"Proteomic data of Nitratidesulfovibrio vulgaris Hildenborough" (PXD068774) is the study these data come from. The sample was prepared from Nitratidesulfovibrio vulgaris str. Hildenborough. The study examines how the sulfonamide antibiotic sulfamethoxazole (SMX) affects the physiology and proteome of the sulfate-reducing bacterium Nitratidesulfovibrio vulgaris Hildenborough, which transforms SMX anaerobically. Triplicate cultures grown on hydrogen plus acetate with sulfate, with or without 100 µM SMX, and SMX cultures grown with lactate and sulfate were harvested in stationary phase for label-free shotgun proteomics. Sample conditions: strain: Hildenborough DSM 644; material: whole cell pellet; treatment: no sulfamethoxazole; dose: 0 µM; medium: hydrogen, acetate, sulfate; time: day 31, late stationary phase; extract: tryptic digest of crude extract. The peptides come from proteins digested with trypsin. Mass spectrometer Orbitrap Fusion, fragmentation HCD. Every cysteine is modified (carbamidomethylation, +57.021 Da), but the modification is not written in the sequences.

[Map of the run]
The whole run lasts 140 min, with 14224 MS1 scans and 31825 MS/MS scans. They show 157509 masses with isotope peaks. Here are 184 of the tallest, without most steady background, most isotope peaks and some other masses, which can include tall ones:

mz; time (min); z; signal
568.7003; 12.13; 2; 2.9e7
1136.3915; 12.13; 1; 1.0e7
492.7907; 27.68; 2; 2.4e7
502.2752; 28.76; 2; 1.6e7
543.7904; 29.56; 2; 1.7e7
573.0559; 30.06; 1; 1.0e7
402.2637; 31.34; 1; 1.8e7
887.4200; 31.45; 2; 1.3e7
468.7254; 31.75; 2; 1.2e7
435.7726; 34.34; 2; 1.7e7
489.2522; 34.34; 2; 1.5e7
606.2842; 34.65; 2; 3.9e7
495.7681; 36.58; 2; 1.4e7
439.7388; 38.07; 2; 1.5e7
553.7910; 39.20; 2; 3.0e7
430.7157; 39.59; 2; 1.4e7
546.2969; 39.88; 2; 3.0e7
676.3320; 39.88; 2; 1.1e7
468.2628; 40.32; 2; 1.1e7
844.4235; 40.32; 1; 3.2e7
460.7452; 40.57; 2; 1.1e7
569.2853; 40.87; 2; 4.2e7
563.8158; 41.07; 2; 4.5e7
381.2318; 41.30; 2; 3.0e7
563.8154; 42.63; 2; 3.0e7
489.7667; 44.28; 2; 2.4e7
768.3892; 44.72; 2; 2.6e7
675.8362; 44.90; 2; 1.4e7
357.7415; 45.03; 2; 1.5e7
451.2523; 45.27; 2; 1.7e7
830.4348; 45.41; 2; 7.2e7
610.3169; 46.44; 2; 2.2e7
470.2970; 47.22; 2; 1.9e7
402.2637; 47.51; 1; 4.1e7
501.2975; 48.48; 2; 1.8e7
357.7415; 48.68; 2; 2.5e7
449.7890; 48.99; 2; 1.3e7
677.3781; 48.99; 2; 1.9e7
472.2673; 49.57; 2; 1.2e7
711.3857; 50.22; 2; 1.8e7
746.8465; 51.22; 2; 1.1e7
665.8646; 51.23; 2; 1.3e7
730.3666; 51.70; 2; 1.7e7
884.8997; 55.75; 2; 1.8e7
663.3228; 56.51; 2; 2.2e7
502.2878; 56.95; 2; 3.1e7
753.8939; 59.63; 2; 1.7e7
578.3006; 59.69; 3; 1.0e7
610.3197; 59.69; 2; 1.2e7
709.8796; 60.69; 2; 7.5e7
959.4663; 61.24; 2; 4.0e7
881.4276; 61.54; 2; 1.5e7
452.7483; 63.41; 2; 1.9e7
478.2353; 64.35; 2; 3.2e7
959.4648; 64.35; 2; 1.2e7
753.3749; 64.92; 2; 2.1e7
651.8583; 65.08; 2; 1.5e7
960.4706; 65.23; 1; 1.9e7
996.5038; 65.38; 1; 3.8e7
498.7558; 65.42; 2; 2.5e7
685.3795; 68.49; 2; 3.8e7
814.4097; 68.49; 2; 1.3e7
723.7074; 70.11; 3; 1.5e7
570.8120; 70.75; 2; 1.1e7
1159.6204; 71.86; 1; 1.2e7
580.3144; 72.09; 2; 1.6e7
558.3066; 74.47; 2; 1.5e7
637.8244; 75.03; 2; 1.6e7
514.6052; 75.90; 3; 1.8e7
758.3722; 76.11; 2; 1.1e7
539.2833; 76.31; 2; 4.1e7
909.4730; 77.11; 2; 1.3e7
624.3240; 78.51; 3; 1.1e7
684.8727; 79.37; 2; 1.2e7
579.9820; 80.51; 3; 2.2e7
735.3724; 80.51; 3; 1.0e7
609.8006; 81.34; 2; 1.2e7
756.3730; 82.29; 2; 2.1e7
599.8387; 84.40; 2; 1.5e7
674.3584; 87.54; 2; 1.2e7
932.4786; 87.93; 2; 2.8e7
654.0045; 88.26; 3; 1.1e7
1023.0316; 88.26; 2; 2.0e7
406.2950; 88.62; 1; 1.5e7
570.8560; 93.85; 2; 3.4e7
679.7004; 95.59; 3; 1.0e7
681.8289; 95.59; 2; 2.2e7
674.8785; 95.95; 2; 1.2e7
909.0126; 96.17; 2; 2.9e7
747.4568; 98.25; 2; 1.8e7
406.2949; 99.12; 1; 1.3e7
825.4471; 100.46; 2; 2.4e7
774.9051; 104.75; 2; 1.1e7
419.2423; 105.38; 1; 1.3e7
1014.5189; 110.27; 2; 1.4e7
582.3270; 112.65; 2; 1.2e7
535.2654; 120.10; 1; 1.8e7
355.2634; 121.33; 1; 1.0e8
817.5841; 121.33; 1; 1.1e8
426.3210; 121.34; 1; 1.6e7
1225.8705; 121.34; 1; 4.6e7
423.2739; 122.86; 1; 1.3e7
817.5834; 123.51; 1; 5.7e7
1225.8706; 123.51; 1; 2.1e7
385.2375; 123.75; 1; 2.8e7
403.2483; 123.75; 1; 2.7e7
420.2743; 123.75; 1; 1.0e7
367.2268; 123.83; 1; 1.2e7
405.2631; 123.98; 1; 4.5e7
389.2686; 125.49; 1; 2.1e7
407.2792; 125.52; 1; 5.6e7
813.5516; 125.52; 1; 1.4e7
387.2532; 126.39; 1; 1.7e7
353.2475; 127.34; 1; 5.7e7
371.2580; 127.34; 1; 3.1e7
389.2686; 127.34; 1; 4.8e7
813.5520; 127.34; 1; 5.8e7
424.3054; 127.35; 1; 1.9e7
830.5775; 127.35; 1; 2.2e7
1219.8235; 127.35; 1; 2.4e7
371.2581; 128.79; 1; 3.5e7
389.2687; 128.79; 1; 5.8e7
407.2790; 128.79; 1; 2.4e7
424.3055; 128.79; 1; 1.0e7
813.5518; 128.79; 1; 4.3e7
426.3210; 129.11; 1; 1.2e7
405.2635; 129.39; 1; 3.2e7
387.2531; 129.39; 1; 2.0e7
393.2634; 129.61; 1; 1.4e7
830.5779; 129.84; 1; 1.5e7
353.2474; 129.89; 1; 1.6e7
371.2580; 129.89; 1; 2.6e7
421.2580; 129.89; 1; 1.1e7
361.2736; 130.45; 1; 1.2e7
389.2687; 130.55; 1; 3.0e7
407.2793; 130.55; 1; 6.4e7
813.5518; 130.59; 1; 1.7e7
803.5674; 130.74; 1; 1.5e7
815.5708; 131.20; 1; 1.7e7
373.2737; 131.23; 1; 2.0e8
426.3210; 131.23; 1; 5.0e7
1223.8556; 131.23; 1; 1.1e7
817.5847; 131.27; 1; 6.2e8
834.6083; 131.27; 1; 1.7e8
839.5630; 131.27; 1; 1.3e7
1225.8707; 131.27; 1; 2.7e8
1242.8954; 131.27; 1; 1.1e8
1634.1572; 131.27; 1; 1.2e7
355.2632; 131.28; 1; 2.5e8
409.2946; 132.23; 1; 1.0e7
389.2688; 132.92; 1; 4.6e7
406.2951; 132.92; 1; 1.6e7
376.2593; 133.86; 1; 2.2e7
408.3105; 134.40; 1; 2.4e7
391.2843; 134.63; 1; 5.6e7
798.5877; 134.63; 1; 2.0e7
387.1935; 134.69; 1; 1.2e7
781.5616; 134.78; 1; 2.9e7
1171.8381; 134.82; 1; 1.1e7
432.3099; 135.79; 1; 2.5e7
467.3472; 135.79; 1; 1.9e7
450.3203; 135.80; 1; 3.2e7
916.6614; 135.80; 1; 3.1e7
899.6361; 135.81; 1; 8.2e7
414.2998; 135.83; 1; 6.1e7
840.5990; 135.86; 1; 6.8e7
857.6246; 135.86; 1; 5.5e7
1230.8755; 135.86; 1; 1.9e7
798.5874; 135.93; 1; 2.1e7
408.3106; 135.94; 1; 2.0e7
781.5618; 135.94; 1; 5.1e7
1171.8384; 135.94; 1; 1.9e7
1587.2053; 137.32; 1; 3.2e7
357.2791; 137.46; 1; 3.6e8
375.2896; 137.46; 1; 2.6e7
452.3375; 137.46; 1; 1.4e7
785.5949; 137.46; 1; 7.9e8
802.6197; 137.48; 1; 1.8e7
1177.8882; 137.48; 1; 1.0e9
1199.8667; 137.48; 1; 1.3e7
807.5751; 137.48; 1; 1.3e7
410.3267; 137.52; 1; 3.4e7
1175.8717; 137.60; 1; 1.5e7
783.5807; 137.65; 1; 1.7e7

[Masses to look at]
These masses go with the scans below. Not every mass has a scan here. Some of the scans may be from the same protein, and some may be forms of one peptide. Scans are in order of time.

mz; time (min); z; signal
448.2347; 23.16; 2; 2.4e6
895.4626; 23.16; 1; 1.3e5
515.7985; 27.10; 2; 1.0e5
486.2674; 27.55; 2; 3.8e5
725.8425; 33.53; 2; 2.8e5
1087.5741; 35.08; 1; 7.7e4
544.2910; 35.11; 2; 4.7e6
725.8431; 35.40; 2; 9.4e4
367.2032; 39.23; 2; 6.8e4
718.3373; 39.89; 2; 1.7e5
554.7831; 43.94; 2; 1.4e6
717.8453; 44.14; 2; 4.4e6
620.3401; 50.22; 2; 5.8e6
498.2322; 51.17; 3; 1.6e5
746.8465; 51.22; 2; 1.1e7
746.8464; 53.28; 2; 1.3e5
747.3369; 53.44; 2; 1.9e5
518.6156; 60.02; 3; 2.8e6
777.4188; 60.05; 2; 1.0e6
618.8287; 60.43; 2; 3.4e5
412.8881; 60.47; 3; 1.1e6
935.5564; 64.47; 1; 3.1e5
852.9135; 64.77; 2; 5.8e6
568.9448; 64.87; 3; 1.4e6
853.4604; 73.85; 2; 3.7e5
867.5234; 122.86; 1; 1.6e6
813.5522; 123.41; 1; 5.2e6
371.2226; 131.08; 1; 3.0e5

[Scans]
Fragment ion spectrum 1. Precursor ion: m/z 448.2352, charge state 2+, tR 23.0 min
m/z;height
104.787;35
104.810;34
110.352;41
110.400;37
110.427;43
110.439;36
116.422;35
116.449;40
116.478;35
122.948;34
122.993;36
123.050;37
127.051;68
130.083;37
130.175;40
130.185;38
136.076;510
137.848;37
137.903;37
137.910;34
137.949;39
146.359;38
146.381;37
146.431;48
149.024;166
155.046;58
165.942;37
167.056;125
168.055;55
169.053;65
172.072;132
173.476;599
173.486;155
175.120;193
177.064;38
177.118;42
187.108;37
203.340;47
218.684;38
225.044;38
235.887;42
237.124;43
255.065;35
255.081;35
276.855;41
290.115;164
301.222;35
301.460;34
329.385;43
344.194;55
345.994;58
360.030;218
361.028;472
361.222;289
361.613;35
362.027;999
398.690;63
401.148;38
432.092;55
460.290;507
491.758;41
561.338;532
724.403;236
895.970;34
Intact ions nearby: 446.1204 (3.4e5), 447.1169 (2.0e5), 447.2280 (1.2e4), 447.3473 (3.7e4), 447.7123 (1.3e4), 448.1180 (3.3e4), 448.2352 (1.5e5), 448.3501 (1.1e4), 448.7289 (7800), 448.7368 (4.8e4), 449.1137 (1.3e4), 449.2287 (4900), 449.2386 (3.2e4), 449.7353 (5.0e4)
Proposed peptides:
1. GNYTVSVR - 99%
Ion assignments:
mz,ion
136.076,immonium Y
155.046,b2-NH3
172.072,b2
175.120,y1
344.194,y3-NH3
361.222,y3
460.290,y4
561.338,y5
724.403,y6

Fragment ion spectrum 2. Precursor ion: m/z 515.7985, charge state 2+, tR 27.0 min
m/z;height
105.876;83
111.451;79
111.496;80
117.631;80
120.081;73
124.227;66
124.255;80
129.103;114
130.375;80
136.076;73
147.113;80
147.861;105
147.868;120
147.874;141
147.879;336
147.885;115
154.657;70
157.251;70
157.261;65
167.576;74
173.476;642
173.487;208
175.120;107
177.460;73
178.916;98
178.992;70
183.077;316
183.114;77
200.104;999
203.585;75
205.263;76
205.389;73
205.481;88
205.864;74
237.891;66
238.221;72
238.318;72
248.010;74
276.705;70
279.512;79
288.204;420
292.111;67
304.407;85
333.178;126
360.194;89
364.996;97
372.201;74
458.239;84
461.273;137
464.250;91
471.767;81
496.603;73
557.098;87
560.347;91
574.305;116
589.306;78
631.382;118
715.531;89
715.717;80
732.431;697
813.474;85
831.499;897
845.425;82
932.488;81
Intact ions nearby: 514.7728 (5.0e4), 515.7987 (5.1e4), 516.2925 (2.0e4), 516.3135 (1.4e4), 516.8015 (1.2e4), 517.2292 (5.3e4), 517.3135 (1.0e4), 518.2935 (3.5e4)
Proposed peptides:
1. AQVTAVKGEK - 99%
Ion assignments:
mz,ion
129.103,y1-H2O
147.113,y1
183.077,b2-NH3
200.104,b2
333.178,y3
461.273,y4
471.767,y9-NH3++
560.347,y5
631.382,y6
732.431,y7
831.499,y8

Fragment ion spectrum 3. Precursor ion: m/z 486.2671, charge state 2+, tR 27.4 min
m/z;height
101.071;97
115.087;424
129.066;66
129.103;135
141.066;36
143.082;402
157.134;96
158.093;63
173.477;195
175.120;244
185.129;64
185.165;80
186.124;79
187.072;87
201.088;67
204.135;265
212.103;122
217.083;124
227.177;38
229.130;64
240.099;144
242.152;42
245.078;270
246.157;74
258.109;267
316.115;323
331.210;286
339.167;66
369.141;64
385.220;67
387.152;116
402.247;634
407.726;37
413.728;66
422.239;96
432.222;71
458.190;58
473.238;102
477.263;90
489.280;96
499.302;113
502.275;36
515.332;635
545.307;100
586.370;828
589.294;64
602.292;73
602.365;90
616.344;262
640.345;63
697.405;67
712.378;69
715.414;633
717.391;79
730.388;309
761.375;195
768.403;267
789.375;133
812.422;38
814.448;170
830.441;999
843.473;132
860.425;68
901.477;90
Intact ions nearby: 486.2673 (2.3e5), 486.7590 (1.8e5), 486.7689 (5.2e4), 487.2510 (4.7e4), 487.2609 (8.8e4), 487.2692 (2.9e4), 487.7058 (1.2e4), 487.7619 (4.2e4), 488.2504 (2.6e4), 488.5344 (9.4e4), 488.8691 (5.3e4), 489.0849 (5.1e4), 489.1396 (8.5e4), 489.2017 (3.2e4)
Proposed peptides:
1. GAITRPGDGK - 90%
Ion assignments:
mz,ion
101.071,a2
129.066,b2
129.103,y1-H2O
186.124,y2-H2O
204.135,y2
242.152,b3
413.728,y8-NH3++
422.239,y8++
473.238,y5
477.263,p-H2O++
499.302,b5
712.378,y7-H2O
730.388,y7
768.403,b8
843.473,y8
Probably co-isolated: AADEALAGVR, 2+, precursor 486.76. Ions: b2 143.082, y1 175.120, b3 258.109, y3 331.210, b4 387.152, y4 402.247, b5 458.190, y5 515.332, y6 586.370, y7 715.414, y8 830.441, y9 901.477

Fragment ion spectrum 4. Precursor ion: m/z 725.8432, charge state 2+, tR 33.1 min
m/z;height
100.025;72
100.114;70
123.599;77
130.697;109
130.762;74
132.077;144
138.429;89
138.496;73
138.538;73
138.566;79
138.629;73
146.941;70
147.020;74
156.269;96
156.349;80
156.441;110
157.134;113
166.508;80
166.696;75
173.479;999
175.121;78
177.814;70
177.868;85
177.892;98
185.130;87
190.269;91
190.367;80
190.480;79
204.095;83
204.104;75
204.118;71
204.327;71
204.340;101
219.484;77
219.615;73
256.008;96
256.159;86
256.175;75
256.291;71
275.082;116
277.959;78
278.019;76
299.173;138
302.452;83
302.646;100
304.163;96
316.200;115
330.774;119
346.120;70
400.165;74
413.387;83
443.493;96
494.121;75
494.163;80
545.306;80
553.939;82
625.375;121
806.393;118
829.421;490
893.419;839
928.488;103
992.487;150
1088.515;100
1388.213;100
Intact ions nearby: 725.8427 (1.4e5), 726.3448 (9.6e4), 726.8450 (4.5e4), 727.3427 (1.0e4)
Proposed peptides:
1. IANCVSNM(+15.99)QLER - 99%
Ion assignments:
mz,ion
157.134,a2
175.121,y1
185.130,b2
299.173,b3
304.163,y2
346.120,internal-ANC
545.306,y4
806.393,y6
829.421,y7-CH4SO
893.419,y7
928.488,y8-CH4SO
992.487,y8
1088.515,y9-CH4SO

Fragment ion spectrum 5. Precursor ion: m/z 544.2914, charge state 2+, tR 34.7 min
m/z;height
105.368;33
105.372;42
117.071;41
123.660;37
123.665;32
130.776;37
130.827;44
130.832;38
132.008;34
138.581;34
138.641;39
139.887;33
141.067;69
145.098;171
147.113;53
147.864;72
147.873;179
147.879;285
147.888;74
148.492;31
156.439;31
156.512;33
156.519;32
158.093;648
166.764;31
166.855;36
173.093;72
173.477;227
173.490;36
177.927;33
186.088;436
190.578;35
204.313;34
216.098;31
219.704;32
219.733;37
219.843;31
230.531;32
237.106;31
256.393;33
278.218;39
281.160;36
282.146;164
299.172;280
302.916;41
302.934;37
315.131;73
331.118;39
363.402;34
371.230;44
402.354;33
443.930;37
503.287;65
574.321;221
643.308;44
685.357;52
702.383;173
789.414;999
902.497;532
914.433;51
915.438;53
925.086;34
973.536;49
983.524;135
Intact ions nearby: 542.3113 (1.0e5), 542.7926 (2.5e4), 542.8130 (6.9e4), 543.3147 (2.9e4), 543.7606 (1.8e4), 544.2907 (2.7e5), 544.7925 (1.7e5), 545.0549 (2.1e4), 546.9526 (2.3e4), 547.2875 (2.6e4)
Proposed peptides:
1. NALSQADQLK - 99%
Ion assignments:
mz,ion
147.113,y1
158.093,a2
186.088,b2
216.098,internal-SQ
281.160,b3-H2O
282.146,b3-NH3
299.172,b3
315.131,internal-QAD
371.230,y3-NH3
503.287,y4
574.321,y5
685.357,y6-NH3
702.383,y6
789.414,y7
902.497,y8
973.536,y9

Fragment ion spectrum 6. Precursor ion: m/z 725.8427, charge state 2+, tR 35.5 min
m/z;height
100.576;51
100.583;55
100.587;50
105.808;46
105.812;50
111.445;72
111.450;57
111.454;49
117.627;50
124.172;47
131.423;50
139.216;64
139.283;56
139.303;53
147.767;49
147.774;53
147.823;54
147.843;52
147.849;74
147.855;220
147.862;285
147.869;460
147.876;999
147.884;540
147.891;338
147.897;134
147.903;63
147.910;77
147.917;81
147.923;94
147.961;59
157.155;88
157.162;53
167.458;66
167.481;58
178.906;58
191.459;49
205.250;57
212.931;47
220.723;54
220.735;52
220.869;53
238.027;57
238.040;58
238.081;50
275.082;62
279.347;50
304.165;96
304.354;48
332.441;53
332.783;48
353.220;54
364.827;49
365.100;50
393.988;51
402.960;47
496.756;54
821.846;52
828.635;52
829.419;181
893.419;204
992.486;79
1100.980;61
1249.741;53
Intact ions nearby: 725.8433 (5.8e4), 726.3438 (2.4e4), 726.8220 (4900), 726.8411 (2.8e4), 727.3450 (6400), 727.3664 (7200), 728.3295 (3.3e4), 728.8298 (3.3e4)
Same precursor as scan 4, but 2 min later. Recurring here: scan 4's y2, y7 and y8.
Proposed peptides:
1. IANCVSNM(+15.99)QLER - 90%
Ion assignments:
mz,ion
304.165,y2
829.419,y7-CH4SO
893.419,y7
992.486,y8

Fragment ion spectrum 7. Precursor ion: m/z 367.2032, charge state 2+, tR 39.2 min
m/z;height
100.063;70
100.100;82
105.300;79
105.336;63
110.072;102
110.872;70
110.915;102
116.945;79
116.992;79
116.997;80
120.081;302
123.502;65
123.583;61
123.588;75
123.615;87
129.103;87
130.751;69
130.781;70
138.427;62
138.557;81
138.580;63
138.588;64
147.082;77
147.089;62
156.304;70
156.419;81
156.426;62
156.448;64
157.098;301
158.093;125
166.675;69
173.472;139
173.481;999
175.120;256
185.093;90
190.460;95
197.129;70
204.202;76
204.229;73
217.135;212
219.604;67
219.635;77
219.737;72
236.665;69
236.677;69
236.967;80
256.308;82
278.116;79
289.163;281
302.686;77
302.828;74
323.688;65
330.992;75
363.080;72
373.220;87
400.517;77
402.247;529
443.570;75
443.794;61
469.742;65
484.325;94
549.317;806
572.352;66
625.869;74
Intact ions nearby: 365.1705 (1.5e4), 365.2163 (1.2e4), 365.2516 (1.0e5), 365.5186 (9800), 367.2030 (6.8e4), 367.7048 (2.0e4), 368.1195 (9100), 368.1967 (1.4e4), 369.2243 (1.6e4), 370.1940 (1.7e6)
Proposed peptides:
1. SPFLGGR - 85%
2. other - 15%
Ion assignments:
mz,ion
120.081,immonium F
157.098,a2
158.093,y1-NH3
175.120,y1
185.093,b2
289.163,y3
323.688,y6++
402.247,y4
549.317,y5

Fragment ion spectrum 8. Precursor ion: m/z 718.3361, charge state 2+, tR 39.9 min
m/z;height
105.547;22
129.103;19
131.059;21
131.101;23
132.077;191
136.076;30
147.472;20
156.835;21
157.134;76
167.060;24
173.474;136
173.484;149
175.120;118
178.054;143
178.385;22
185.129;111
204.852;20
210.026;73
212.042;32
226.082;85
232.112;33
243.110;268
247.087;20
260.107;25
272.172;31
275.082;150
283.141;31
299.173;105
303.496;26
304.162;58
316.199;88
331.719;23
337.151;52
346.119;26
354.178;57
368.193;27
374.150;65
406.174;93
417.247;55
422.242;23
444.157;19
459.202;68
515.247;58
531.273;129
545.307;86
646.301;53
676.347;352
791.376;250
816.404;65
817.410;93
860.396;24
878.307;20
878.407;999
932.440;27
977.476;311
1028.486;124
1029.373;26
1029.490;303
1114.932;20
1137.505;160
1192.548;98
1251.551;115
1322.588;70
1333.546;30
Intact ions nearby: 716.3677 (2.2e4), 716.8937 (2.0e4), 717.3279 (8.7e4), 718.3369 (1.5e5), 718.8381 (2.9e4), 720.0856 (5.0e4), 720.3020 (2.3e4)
Against scan 6, the neutral mass is about 15.01 Da lighter. The peaks in common include scan 6's y2. Shifted by that mass: that scan's y7 to 878.407, y8 to 977.476.
Proposed peptides:
1. IANCVSN(+0.98)MQLER - 99%
Ion assignments:
mz,ion
157.134,a2
175.120,y1
185.129,b2
232.112,internal-CV-CO
247.087,internal-NC-CO
260.107,internal-CV
275.082,internal-NC
299.173,b3
304.162,y2
346.119,internal-ANC
374.150,internal-NCV
417.247,y3
459.202,b4
545.307,y4
676.347,y5
791.376,y6
860.396,y7-H2O
878.407,y7
977.476,y8
1137.505,y9
1251.551,y10
1322.588,y11

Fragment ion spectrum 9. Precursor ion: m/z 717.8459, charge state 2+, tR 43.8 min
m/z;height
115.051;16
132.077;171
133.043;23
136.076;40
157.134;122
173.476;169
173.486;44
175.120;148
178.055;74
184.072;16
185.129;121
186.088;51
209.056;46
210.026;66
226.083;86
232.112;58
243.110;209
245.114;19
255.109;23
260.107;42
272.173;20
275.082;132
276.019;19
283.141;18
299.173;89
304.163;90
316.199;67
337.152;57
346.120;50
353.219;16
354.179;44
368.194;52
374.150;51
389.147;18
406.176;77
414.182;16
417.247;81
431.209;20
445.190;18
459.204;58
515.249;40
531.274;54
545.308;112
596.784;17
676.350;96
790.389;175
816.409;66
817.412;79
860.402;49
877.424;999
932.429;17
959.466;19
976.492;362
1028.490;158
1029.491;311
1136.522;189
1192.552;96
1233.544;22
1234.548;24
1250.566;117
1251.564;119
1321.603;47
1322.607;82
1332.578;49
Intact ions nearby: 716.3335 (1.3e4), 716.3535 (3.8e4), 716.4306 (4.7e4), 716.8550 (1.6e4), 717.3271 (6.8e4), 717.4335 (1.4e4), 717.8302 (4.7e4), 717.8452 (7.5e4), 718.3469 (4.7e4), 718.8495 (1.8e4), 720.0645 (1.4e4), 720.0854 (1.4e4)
Against scan 8, the neutral mass is about 0.98 Da lighter. Shared peaks include that scan's b2, b3, b4, y1, y2, y3, y4 and y5. Moved by the same mass: scan 8's y6 to 790.389, y7 to 877.424, y8 to 976.492, y9 to 1136.522, y10 to 1250.566.
Proposed peptides:
1. IANCVSNMQLER - 99%
Ion assignments:
mz,ion
133.043,immonium C(cam)
157.134,a2
175.120,y1
185.129,b2
186.088,internal-AN
232.112,internal-CV-CO
260.107,internal-CV
275.082,internal-NC
299.173,b3
304.163,y2
346.120,internal-ANC
374.150,internal-NCV
417.247,y3
431.209,a4
445.190,internal-ANCV
459.204,b4
545.308,y4
676.350,y5
790.389,y6
860.402,y7-NH3
877.424,y7
959.466,y8-NH3
976.492,y8
1136.522,y9
1233.544,y10-NH3
1234.548,y10-NH3 iso1
1250.566,y10
1251.564,y10 iso1
1321.603,y11

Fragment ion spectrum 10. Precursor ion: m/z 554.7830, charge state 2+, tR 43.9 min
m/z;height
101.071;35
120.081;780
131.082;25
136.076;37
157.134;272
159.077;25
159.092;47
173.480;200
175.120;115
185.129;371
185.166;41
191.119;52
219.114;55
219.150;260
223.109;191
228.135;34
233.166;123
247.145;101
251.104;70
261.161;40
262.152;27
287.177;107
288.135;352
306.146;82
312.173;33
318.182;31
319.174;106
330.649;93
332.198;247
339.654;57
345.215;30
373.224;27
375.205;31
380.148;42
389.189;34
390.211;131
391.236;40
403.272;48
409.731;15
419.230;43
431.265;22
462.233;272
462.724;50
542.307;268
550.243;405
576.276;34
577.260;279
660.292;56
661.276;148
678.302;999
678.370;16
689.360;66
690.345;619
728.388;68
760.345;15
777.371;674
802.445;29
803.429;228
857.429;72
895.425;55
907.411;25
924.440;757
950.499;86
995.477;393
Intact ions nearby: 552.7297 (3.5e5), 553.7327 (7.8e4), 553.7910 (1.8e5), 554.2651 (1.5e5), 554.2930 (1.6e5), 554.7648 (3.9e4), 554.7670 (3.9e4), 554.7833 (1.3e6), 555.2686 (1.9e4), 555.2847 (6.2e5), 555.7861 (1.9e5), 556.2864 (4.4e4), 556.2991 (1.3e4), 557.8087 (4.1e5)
Proposed peptides:
1. IAFVQCAGSR - 99%
Ion assignments:
mz,ion
101.071,immonium Q
120.081,immonium F
157.134,a2
175.120,y1
185.129,b2
191.119,internal-AF-CO
219.114,internal-AF
219.150,internal-FV-CO
228.135,internal-VQ
247.145,internal-FV
262.152,y2
318.182,internal-AFV
319.174,y3
330.649,y6-H2O++
332.198,b3
339.654,y6++
375.205,internal-FVQ
389.189,y7++
390.211,y4
403.272,a4
431.265,b4
462.724,y8++
550.243,y5
660.292,y6-H2O
661.276,y6-NH3
678.302,y6
760.345,y7-NH3
777.371,y7
907.411,y8-NH3
924.440,y8
995.477,y9

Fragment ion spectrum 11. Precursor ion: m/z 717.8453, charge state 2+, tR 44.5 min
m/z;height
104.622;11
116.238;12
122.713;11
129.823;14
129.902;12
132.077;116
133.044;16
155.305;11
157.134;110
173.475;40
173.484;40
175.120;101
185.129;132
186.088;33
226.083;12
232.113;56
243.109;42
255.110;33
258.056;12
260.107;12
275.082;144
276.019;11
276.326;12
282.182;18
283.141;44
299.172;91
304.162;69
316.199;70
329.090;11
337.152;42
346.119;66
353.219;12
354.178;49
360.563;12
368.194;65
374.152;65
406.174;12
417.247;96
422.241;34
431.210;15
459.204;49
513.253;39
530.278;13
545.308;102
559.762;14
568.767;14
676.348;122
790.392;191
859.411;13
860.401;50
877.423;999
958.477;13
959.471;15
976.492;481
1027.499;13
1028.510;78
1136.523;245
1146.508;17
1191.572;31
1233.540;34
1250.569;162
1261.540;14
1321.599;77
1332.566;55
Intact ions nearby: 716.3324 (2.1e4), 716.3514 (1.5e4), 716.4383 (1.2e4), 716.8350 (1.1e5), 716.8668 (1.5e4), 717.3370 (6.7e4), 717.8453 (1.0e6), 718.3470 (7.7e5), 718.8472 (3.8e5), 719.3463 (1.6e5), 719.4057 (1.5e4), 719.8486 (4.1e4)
Same precursor as scan 9. Shared peaks include that scan's y4, y5, y6, y7, y8, y9, y10 and y11.
Proposed peptides:
1. IANCVSNMQLER - 99%
Ion assignments:
mz,ion
133.044,immonium C(cam)
157.134,a2
175.120,y1
185.129,b2
186.088,internal-AN
232.113,internal-CV-CO
260.107,internal-CV
275.082,internal-NC
299.172,b3
304.162,y2
346.119,internal-ANC
374.152,internal-NCV
417.247,y3
431.210,a4
459.204,b4
545.308,y4
559.762,y9-H2O++
568.767,y9++
676.348,y5
790.392,y6
859.411,y7-H2O
860.401,y7-NH3
877.423,y7
958.477,y8-H2O
959.471,y8-NH3
976.492,y8
1136.523,y9
1233.540,y10-NH3
1250.569,y10
1321.599,y11

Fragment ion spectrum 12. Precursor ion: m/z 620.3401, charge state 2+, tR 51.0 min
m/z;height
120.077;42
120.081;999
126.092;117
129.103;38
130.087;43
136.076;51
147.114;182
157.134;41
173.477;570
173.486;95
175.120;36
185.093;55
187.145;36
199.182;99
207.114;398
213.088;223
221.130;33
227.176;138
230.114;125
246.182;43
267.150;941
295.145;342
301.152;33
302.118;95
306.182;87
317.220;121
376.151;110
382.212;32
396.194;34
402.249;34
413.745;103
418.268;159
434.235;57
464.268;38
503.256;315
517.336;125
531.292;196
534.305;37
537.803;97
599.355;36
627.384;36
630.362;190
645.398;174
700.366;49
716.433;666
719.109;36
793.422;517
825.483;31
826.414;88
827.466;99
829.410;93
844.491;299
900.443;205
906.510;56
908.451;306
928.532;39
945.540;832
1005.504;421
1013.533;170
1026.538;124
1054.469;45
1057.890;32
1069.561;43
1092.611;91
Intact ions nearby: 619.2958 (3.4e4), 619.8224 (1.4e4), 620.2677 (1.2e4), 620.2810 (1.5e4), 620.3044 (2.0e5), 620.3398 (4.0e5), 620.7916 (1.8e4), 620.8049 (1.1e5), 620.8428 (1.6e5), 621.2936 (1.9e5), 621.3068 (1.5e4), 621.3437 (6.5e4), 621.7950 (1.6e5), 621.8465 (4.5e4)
Proposed peptides:
1. FFTQAQVTAVK - 99%
Ion assignments:
mz,ion
120.081,immonium F
129.103,y1-H2O
130.087,y1-NH3
147.114,y1
230.114,internal-TQ
246.182,y2
267.150,a2
295.145,b2
301.152,internal-TQA
317.220,y3
396.194,b3
413.745,y8-H2O++
418.268,y4
464.268,y9-H2O++
517.336,y5
537.803,y10-H2O++
627.384,y6-H2O
645.398,y6
716.433,y7
827.466,y8-NH3
844.491,y8
945.540,y9
1092.611,y10
Probably co-isolated: SFPDYVEQVR, 2+, precursor 620.30. Ions: y1 175.120, y3 402.249, y4 531.292, y5 630.362, y6 793.422, y7 908.451, y8 1005.504

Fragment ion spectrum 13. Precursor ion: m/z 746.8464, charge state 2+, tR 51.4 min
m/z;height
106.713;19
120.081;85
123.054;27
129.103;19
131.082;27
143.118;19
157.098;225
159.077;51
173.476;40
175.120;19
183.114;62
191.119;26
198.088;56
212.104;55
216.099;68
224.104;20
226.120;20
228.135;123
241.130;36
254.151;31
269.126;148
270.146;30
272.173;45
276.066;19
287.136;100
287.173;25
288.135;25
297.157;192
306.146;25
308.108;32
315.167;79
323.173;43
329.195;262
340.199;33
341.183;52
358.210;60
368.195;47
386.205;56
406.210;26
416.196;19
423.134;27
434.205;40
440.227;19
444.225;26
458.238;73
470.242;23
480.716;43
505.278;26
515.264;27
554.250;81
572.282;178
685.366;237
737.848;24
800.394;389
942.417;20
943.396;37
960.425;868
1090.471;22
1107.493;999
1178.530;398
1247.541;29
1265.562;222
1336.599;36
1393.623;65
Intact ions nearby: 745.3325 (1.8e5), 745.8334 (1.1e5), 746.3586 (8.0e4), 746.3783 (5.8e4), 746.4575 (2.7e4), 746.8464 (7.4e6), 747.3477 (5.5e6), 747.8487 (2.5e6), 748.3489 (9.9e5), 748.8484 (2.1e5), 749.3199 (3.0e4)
Proposed peptides:
1. VGASAFCDLNEGPR - 99%
Ion assignments:
mz,ion
120.081,immonium F
129.103,a2
131.082,internal-AS-CO
157.098,b2
159.077,internal-AS
175.120,y1
198.088,internal-GAS-H2O
216.099,internal-GAS
228.135,b3
272.173,y2
276.066,internal-CD
287.136,internal-GASA
287.173,a4
288.135,internal-SAF-H2O
297.157,b4-H2O
306.146,internal-SAF
308.108,internal-FC
315.167,b4
329.195,y3
358.210,a5
368.195,b5-H2O
386.205,b5
423.134,internal-FCD
440.227,y4-H2O
458.238,y4
480.716,y8++
515.264,b6-H2O
554.250,y9++
572.282,y5
685.366,y6
737.848,p-H2O++
800.394,y7
942.417,y8-H2O
943.396,y8-NH3
960.425,y8
1090.471,y9-NH3
1107.493,y9
1178.530,y10
1265.562,y11
1336.599,y12
1393.623,y13

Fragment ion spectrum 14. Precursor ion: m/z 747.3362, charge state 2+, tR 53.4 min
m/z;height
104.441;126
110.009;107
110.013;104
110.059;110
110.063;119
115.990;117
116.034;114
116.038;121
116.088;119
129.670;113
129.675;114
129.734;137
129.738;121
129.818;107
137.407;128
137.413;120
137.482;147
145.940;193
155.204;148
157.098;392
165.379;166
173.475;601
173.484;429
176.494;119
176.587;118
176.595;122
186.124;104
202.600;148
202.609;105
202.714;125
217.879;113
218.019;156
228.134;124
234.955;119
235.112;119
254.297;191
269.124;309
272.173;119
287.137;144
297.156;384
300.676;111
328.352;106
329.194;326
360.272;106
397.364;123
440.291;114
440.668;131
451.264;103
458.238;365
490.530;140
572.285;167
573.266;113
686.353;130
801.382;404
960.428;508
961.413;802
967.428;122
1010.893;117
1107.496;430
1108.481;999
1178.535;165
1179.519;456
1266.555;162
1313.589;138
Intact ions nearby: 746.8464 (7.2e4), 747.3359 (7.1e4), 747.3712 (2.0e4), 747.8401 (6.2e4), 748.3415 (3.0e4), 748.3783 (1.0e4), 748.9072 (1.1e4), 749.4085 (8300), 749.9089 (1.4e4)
Against scan 13, the neutral mass is about 0.98 Da heavier. The peaks in common include that scan's b2, b3, y2, y3 and y4. Moved by the same mass: scan 13's y5 to 573.266, y6 to 686.353, y7 to 801.382, y8 to 961.413, y9 to 1108.481.
Proposed peptides:
1. VGASAFCDLN(+0.98)EGPR - 98%
Ion assignments:
mz,ion
157.098,b2
228.134,b3
272.173,y2
287.137,internal-GASA
297.156,b4-H2O
329.194,y3
458.238,y4
573.266,y5
686.353,y6
801.382,y7
961.413,y8
1108.481,y9
1179.519,y10
1266.555,y11

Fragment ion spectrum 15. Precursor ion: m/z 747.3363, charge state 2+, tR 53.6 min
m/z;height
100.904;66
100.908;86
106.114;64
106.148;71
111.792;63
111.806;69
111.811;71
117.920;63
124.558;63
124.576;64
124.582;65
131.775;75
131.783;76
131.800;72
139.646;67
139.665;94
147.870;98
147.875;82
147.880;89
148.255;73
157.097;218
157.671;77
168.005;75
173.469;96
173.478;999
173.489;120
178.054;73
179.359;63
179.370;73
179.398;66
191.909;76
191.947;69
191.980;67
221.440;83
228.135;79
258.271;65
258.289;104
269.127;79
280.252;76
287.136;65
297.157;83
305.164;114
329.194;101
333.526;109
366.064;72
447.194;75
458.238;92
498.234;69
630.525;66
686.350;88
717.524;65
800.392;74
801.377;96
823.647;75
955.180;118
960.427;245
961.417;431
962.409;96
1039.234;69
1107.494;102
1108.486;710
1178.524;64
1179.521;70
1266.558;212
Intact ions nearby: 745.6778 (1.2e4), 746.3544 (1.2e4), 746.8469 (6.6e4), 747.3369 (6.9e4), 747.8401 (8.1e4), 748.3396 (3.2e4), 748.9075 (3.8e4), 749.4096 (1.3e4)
Same precursor as scan 14 and at about the same time. Recurring here: scan 14's y3, y4, y6, y7, y8, y9, y10 and y11.
Proposed peptides:
1. VGASAFCDLN(+0.98)EGPR - 95%
Ion assignments:
mz,ion
157.097,b2
228.135,b3
287.136,internal-GASA
297.157,b4-H2O
329.194,y3
458.238,y4
686.350,y6
801.377,y7
961.417,y8
1108.486,y9
1179.521,y10
1266.558,y11

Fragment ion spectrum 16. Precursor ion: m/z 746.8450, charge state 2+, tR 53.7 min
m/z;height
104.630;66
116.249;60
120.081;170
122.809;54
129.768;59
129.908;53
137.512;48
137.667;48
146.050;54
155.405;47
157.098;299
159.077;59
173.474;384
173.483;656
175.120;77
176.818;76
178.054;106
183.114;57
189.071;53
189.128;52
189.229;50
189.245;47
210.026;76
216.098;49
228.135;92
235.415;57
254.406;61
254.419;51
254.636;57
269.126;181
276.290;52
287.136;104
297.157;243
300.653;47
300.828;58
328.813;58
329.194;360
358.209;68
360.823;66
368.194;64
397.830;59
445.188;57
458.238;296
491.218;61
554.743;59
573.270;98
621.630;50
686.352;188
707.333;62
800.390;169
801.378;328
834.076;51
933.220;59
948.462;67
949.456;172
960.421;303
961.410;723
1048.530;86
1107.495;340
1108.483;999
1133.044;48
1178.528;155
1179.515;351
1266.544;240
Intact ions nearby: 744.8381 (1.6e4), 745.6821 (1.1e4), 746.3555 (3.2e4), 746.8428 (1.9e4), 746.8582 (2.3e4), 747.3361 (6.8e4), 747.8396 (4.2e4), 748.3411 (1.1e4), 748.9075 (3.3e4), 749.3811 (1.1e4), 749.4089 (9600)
Same precursor as scan 13, but 2 min later. Shared peaks include that scan's b3, y1, y3, y4, y7, y8, y9 and y10.
Proposed peptides:
1. VGASAFCDLNEGPR - 99%
Ion assignments:
mz,ion
120.081,immonium F
157.098,b2
175.120,y1
216.098,internal-GAS
228.135,b3
287.136,internal-GASA
297.157,b4-H2O
329.194,y3
368.194,b5-H2O
458.238,y4
800.390,y7
960.421,y8
1107.495,y9
1178.528,y10

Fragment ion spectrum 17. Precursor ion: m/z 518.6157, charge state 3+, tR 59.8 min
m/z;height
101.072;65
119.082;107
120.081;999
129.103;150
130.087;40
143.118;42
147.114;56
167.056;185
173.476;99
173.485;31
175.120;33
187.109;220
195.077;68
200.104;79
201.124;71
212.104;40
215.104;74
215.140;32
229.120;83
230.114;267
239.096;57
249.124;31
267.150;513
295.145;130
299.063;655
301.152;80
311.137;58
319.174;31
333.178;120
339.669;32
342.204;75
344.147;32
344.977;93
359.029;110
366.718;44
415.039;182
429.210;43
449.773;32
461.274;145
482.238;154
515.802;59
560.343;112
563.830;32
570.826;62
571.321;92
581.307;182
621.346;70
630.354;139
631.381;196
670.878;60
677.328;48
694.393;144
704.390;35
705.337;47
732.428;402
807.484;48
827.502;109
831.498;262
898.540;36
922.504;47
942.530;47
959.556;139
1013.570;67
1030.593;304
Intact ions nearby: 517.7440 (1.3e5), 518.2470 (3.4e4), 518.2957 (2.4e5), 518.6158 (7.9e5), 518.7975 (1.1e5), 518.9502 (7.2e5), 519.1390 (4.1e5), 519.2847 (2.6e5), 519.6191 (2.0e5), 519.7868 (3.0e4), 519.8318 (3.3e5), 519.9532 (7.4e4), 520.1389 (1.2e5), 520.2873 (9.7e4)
Compared with scan 12, the neutral mass is about 314.16 Da heavier. Recurring here: scan 12's b2 and y1. Shifted by that mass: that scan's y2 to 560.343 (y5 here), y3 to 631.381 (y6 here), y4 to 732.428 (y7 here), y5 to 831.498 (y8 here), y6 to 959.556 (y9 here).
Proposed peptides:
1. FFTQAQVTAVKGEK - 99%
Ion assignments:
mz,ion
101.072,immonium Q
120.081,immonium F
129.103,y1-H2O
130.087,y1-NH3
147.114,y1
200.104,internal-QA
201.124,internal-VT
212.104,internal-TQ-H2O
230.114,internal-TQ
249.124,internal-FT
267.150,a2
295.145,b2
301.152,internal-TQA
333.178,y3
366.718,y7++
429.210,internal-TQAQ
461.274,y4
515.802,y10++
560.343,y5
570.826,y11-H2O++
571.321,y11-NH3++
621.346,y12-H2O++
630.354,y12++
631.381,y6
705.337,b6-H2O
732.428,y7
831.498,y8
942.530,y9-NH3
959.556,y9
1013.570,y10-NH3
1030.593,y10

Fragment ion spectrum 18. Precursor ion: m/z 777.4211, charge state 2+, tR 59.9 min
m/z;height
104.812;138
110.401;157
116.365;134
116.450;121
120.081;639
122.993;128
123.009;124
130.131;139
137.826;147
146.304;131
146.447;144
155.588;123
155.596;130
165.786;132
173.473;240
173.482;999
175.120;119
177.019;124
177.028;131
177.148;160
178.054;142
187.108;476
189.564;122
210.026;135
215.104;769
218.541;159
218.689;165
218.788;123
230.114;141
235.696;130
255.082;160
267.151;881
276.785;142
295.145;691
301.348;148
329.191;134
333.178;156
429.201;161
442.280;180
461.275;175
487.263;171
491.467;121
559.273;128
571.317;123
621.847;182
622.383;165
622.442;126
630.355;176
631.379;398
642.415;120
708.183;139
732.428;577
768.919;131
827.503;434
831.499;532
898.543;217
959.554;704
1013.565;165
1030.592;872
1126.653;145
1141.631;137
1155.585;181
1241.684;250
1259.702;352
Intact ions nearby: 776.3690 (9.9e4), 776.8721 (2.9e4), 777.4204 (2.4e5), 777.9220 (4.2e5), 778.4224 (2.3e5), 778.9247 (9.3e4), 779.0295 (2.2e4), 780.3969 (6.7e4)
The same neutral mass as scan 17, in a different charge state and at about the same time. Recurring here: that scan's y3, y4, y6, y7, y8, y9, y10 and y12++.
Proposed peptides:
1. FFTQAQVTAVKGEK - 99%
Ion assignments:
mz,ion
120.081,immonium F
230.114,internal-TQ
267.151,a2
295.145,b2
333.178,y3
461.275,y4
571.317,y11-NH3++
621.847,y12-NH3++
630.355,y12++
631.379,y6
732.428,y7
831.499,y8
959.554,y9
1013.565,y10-NH3
1030.592,y10
1141.631,y11-NH3
1241.684,y12-H2O
1259.702,y12

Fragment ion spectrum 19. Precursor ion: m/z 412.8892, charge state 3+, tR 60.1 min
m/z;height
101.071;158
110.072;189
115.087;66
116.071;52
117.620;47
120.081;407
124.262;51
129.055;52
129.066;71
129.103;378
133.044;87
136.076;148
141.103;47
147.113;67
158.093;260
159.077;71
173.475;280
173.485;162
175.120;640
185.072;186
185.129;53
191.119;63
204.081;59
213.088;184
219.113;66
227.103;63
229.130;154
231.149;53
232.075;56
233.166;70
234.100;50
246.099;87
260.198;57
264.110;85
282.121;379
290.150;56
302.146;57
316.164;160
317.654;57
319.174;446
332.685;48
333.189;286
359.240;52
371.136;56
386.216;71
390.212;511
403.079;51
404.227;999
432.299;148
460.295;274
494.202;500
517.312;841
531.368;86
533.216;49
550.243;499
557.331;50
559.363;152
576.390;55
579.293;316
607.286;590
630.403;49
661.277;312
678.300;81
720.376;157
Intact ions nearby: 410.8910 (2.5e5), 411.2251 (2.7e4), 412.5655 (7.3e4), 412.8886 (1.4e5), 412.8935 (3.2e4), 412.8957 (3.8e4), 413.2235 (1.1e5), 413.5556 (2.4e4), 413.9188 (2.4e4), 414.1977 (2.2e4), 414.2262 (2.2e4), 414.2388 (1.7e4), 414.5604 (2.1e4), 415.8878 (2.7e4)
Relative to scan 10, this peptide measures about 128.09 Da heavier. The peaks in common include that scan's y1, y3, y4, y5 and y6. Shifted by that mass: scan 10's b3 to 460.295 (b4 here), b4 to 559.363 (b5 here).
Proposed peptides:
1. KIAFVQCAGSR - 99%
Ion assignments:
mz,ion
101.071,immonium Q
120.081,immonium F
133.044,immonium C(cam)
158.093,y1-NH3
175.120,y1
302.146,y3-NH3
319.174,y3
390.212,y4
432.299,a4
460.295,b4
531.368,a5
533.216,y5-NH3
550.243,y5
559.363,b5
661.277,y6-NH3
678.300,y6
Probably co-isolated: GSHPDIIIASAR, 3+, precursor 412.90. Ions: b3 282.121, y3 333.189, y4 404.227, b5 494.202, y5 517.312, b6 607.286, b7 720.376

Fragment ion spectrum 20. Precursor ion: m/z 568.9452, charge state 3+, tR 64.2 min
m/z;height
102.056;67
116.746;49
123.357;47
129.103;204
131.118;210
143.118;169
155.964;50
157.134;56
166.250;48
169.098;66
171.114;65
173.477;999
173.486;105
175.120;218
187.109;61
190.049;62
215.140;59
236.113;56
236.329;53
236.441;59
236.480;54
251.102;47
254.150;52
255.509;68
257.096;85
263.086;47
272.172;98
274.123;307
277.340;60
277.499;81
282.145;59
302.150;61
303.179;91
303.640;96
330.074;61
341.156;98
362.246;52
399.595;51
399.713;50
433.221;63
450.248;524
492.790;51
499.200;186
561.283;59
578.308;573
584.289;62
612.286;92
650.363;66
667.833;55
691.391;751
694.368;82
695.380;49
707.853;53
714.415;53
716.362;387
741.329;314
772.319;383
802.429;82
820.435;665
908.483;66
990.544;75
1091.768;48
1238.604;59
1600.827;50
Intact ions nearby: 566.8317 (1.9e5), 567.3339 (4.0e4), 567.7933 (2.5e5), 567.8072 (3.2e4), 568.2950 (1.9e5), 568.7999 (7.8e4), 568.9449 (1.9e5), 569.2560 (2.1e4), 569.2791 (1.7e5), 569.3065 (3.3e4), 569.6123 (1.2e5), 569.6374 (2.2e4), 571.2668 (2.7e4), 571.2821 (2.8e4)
Proposed peptides:
1. LCPPSCGLEIQFQR - 99%
Ion assignments:
mz,ion
102.056,immonium E
143.118,internal-GL-CO
171.114,internal-GL
175.120,y1
274.123,b2
282.145,internal-PPS
303.179,y2
433.221,y3-NH3
450.248,y3
499.200,internal-PPSCG
561.283,y4-NH3
578.308,y4
612.286,internal-PPSCGL
667.833,y11++
691.391,y5
707.853,y12-NH3++
716.362,y12++
772.319,b7
802.429,y6-H2O
820.435,y6
990.544,y8

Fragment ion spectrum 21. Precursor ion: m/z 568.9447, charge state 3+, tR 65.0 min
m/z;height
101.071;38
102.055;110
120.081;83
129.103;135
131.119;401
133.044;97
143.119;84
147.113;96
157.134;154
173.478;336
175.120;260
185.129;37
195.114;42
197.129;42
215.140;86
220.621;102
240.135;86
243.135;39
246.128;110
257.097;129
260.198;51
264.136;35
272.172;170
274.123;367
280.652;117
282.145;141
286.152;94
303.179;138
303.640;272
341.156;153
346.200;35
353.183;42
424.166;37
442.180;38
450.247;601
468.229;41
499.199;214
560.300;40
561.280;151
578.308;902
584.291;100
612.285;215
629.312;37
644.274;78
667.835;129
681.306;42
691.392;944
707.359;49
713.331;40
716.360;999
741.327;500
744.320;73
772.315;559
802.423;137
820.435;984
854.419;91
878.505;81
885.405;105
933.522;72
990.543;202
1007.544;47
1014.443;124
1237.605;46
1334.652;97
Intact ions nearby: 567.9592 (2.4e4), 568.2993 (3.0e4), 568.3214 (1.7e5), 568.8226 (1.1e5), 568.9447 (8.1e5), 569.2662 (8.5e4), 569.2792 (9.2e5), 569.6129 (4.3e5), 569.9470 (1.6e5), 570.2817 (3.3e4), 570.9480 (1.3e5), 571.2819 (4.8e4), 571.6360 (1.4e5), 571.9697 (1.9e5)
The same precursor as scan 20. The peaks in common include scan 20's y2, y3, y4, y5, y6, y8, y11++ and y12++.
Proposed peptides:
1. LCPPSCGLEIQFQR - 99%
Ion assignments:
mz,ion
101.071,immonium Q
102.055,immonium E
120.081,immonium F
133.044,immonium C(cam)
175.120,y1
195.114,internal-PP
215.140,internal-LE-CO
243.135,internal-LE
246.128,a2
264.136,internal-PPS-H2O
274.123,b2
282.145,internal-PPS
286.152,y2-NH3
303.179,y2
346.200,y5++
442.180,internal-CPPS
450.247,y3
468.229,b4
499.199,internal-PPSCG
560.300,y4-H2O
561.280,y4-NH3
578.308,y4
612.285,internal-PPSCGL
644.274,internal-PSCGLE
667.835,y11++
691.392,y5
707.359,y12-H2O++
716.360,y12++
744.320,a7
772.315,b7
802.423,y6-H2O
820.435,y6
885.405,b8
933.522,y7
990.543,y8
1014.443,b9
1237.605,y10
1334.652,y11

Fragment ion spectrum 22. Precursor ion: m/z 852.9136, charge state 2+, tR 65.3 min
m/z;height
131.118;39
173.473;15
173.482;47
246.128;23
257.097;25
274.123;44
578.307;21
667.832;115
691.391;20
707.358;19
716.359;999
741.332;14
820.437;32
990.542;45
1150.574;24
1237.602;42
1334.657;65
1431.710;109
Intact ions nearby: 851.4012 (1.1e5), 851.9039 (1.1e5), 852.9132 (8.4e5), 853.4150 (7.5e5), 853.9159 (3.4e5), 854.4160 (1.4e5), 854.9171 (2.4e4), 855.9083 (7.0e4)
Same neutral mass as scan 21, in a different charge state and at about the same time. Shared peaks include that scan's y4, y5, y6, y8, y10, y11, y11++ and y12++.
Proposed peptides:
1. LCPPSCGLEIQFQR - 99%
Ion assignments:
mz,ion
246.128,a2
274.123,b2
578.307,y4
667.832,y11++
691.391,y5
707.358,y12-H2O++
716.359,y12++
820.437,y6
990.542,y8
1150.574,y9
1237.602,y10
1334.657,y11
1431.710,y12

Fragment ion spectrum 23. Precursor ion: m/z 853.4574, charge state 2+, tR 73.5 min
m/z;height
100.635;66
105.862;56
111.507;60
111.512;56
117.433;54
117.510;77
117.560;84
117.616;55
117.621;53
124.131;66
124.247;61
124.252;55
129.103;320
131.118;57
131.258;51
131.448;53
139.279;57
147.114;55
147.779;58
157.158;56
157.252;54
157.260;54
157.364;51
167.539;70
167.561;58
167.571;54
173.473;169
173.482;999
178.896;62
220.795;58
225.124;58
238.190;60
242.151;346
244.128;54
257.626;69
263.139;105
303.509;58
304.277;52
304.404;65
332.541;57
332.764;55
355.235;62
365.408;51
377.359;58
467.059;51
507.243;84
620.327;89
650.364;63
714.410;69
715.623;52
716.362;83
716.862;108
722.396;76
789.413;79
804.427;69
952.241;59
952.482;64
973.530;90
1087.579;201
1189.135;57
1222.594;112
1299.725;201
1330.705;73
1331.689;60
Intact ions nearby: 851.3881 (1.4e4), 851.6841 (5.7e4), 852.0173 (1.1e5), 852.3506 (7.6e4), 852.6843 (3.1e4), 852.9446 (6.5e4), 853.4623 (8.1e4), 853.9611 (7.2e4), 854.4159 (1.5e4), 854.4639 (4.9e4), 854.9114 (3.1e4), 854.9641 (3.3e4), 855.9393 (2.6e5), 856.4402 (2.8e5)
Compared with scan 5, the neutral mass is about 618.33 Da heavier. The peaks in common include scan 5's y1, y7 and y9. Shifted by that mass: that scan's b2 to 804.427 (b7 here).
Proposed peptides:
1. YVLDKNALSQADQLK - 90%
Ion assignments:
mz,ion
129.103,y1-H2O
147.114,y1
263.139,b2
716.362,b6-NH3
722.396,y13++
789.413,y7
804.427,b7
973.530,y9
1087.579,y10
1330.705,y12
Probably co-isolated: LQLQTSEWVLSADSK, 2+, precursor 852.94. Ions: b2 242.151, b3 355.235, y5 507.243, y6 620.327, y11 1222.594

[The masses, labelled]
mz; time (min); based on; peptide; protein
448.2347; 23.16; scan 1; GNYTVSVR; Heterodisulfide reductase, putative (Q72DT1)
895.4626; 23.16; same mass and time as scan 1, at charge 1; GNYTVSVR; Heterodisulfide reductase, putative (Q72DT1)
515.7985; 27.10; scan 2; AQVTAVKGEK; Heterodisulfide reductase, putative (Q72DT1)
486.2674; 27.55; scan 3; GAITRPGDGK; Heterodisulfide reductase, putative (Q72DT1)
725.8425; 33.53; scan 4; IANCVSNM(+15.99)QLER; Heterodisulfide reductase, putative (Q72DT1)
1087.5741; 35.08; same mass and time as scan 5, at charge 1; NALSQADQLK; Heterodisulfide reductase, putative (Q72DT1)
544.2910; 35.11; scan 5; NALSQADQLK; Heterodisulfide reductase, putative (Q72DT1)
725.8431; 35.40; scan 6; IANCVSNM(+15.99)QLER; Heterodisulfide reductase, putative (Q72DT1)
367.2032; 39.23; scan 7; SPFLGGR; Heterodisulfide reductase, putative (Q72DT1)
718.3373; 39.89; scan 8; IANCVSN(+0.98)MQLER; Heterodisulfide reductase, putative (Q72DT1)
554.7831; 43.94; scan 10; IAFVQCAGSR; Heterodisulfide reductase, putative (Q72DT1)
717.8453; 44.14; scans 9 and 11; IANCVSNMQLER; Heterodisulfide reductase, putative (Q72DT1)
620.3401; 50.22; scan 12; FFTQAQVTAVK; Heterodisulfide reductase, putative (Q72DT1)
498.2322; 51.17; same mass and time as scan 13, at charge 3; VGASAFCDLNEGPR; Heterodisulfide reductase, putative (Q72DT1)
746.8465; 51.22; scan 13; VGASAFCDLNEGPR; Heterodisulfide reductase, putative (Q72DT1)
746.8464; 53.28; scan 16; VGASAFCDLNEGPR; Heterodisulfide reductase, putative (Q72DT1)
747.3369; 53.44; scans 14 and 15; VGASAFCDLN(+0.98)EGPR; Heterodisulfide reductase, putative (Q72DT1)
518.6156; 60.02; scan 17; FFTQAQVTAVKGEK; Heterodisulfide reductase, putative (Q72DT1)
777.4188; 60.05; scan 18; FFTQAQVTAVKGEK; Heterodisulfide reductase, putative (Q72DT1)
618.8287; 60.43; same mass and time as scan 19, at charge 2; KIAFVQCAGSR; Heterodisulfide reductase, putative (Q72DT1)
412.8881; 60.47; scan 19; KIAFVQCAGSR; Heterodisulfide reductase, putative (Q72DT1)
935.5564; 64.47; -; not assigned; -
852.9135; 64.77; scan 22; LCPPSCGLEIQFQR; Heterodisulfide reductase, putative (Q72DT1)
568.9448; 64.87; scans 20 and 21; LCPPSCGLEIQFQR; Heterodisulfide reductase, putative (Q72DT1)
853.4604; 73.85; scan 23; YVLDKNALSQADQLK; Heterodisulfide reductase, putative (Q72DT1)
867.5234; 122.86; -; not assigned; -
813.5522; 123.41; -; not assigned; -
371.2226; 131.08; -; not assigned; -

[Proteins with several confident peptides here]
- Scans 1, 2, 3, 4, 5, 6, 7, 8, 9, 10, 11, 12, 13, 14, 15, 16, 17, 18, 19, 20, 21, 22 and 23: 13 peptides of Heterodisulfide reductase, putative (DVU_0848, Q72DT1). These scans cover residues 34-40, 51-64, 73-94, 144-172, 203-214, 224-233 and 237-247 of its 412 residues.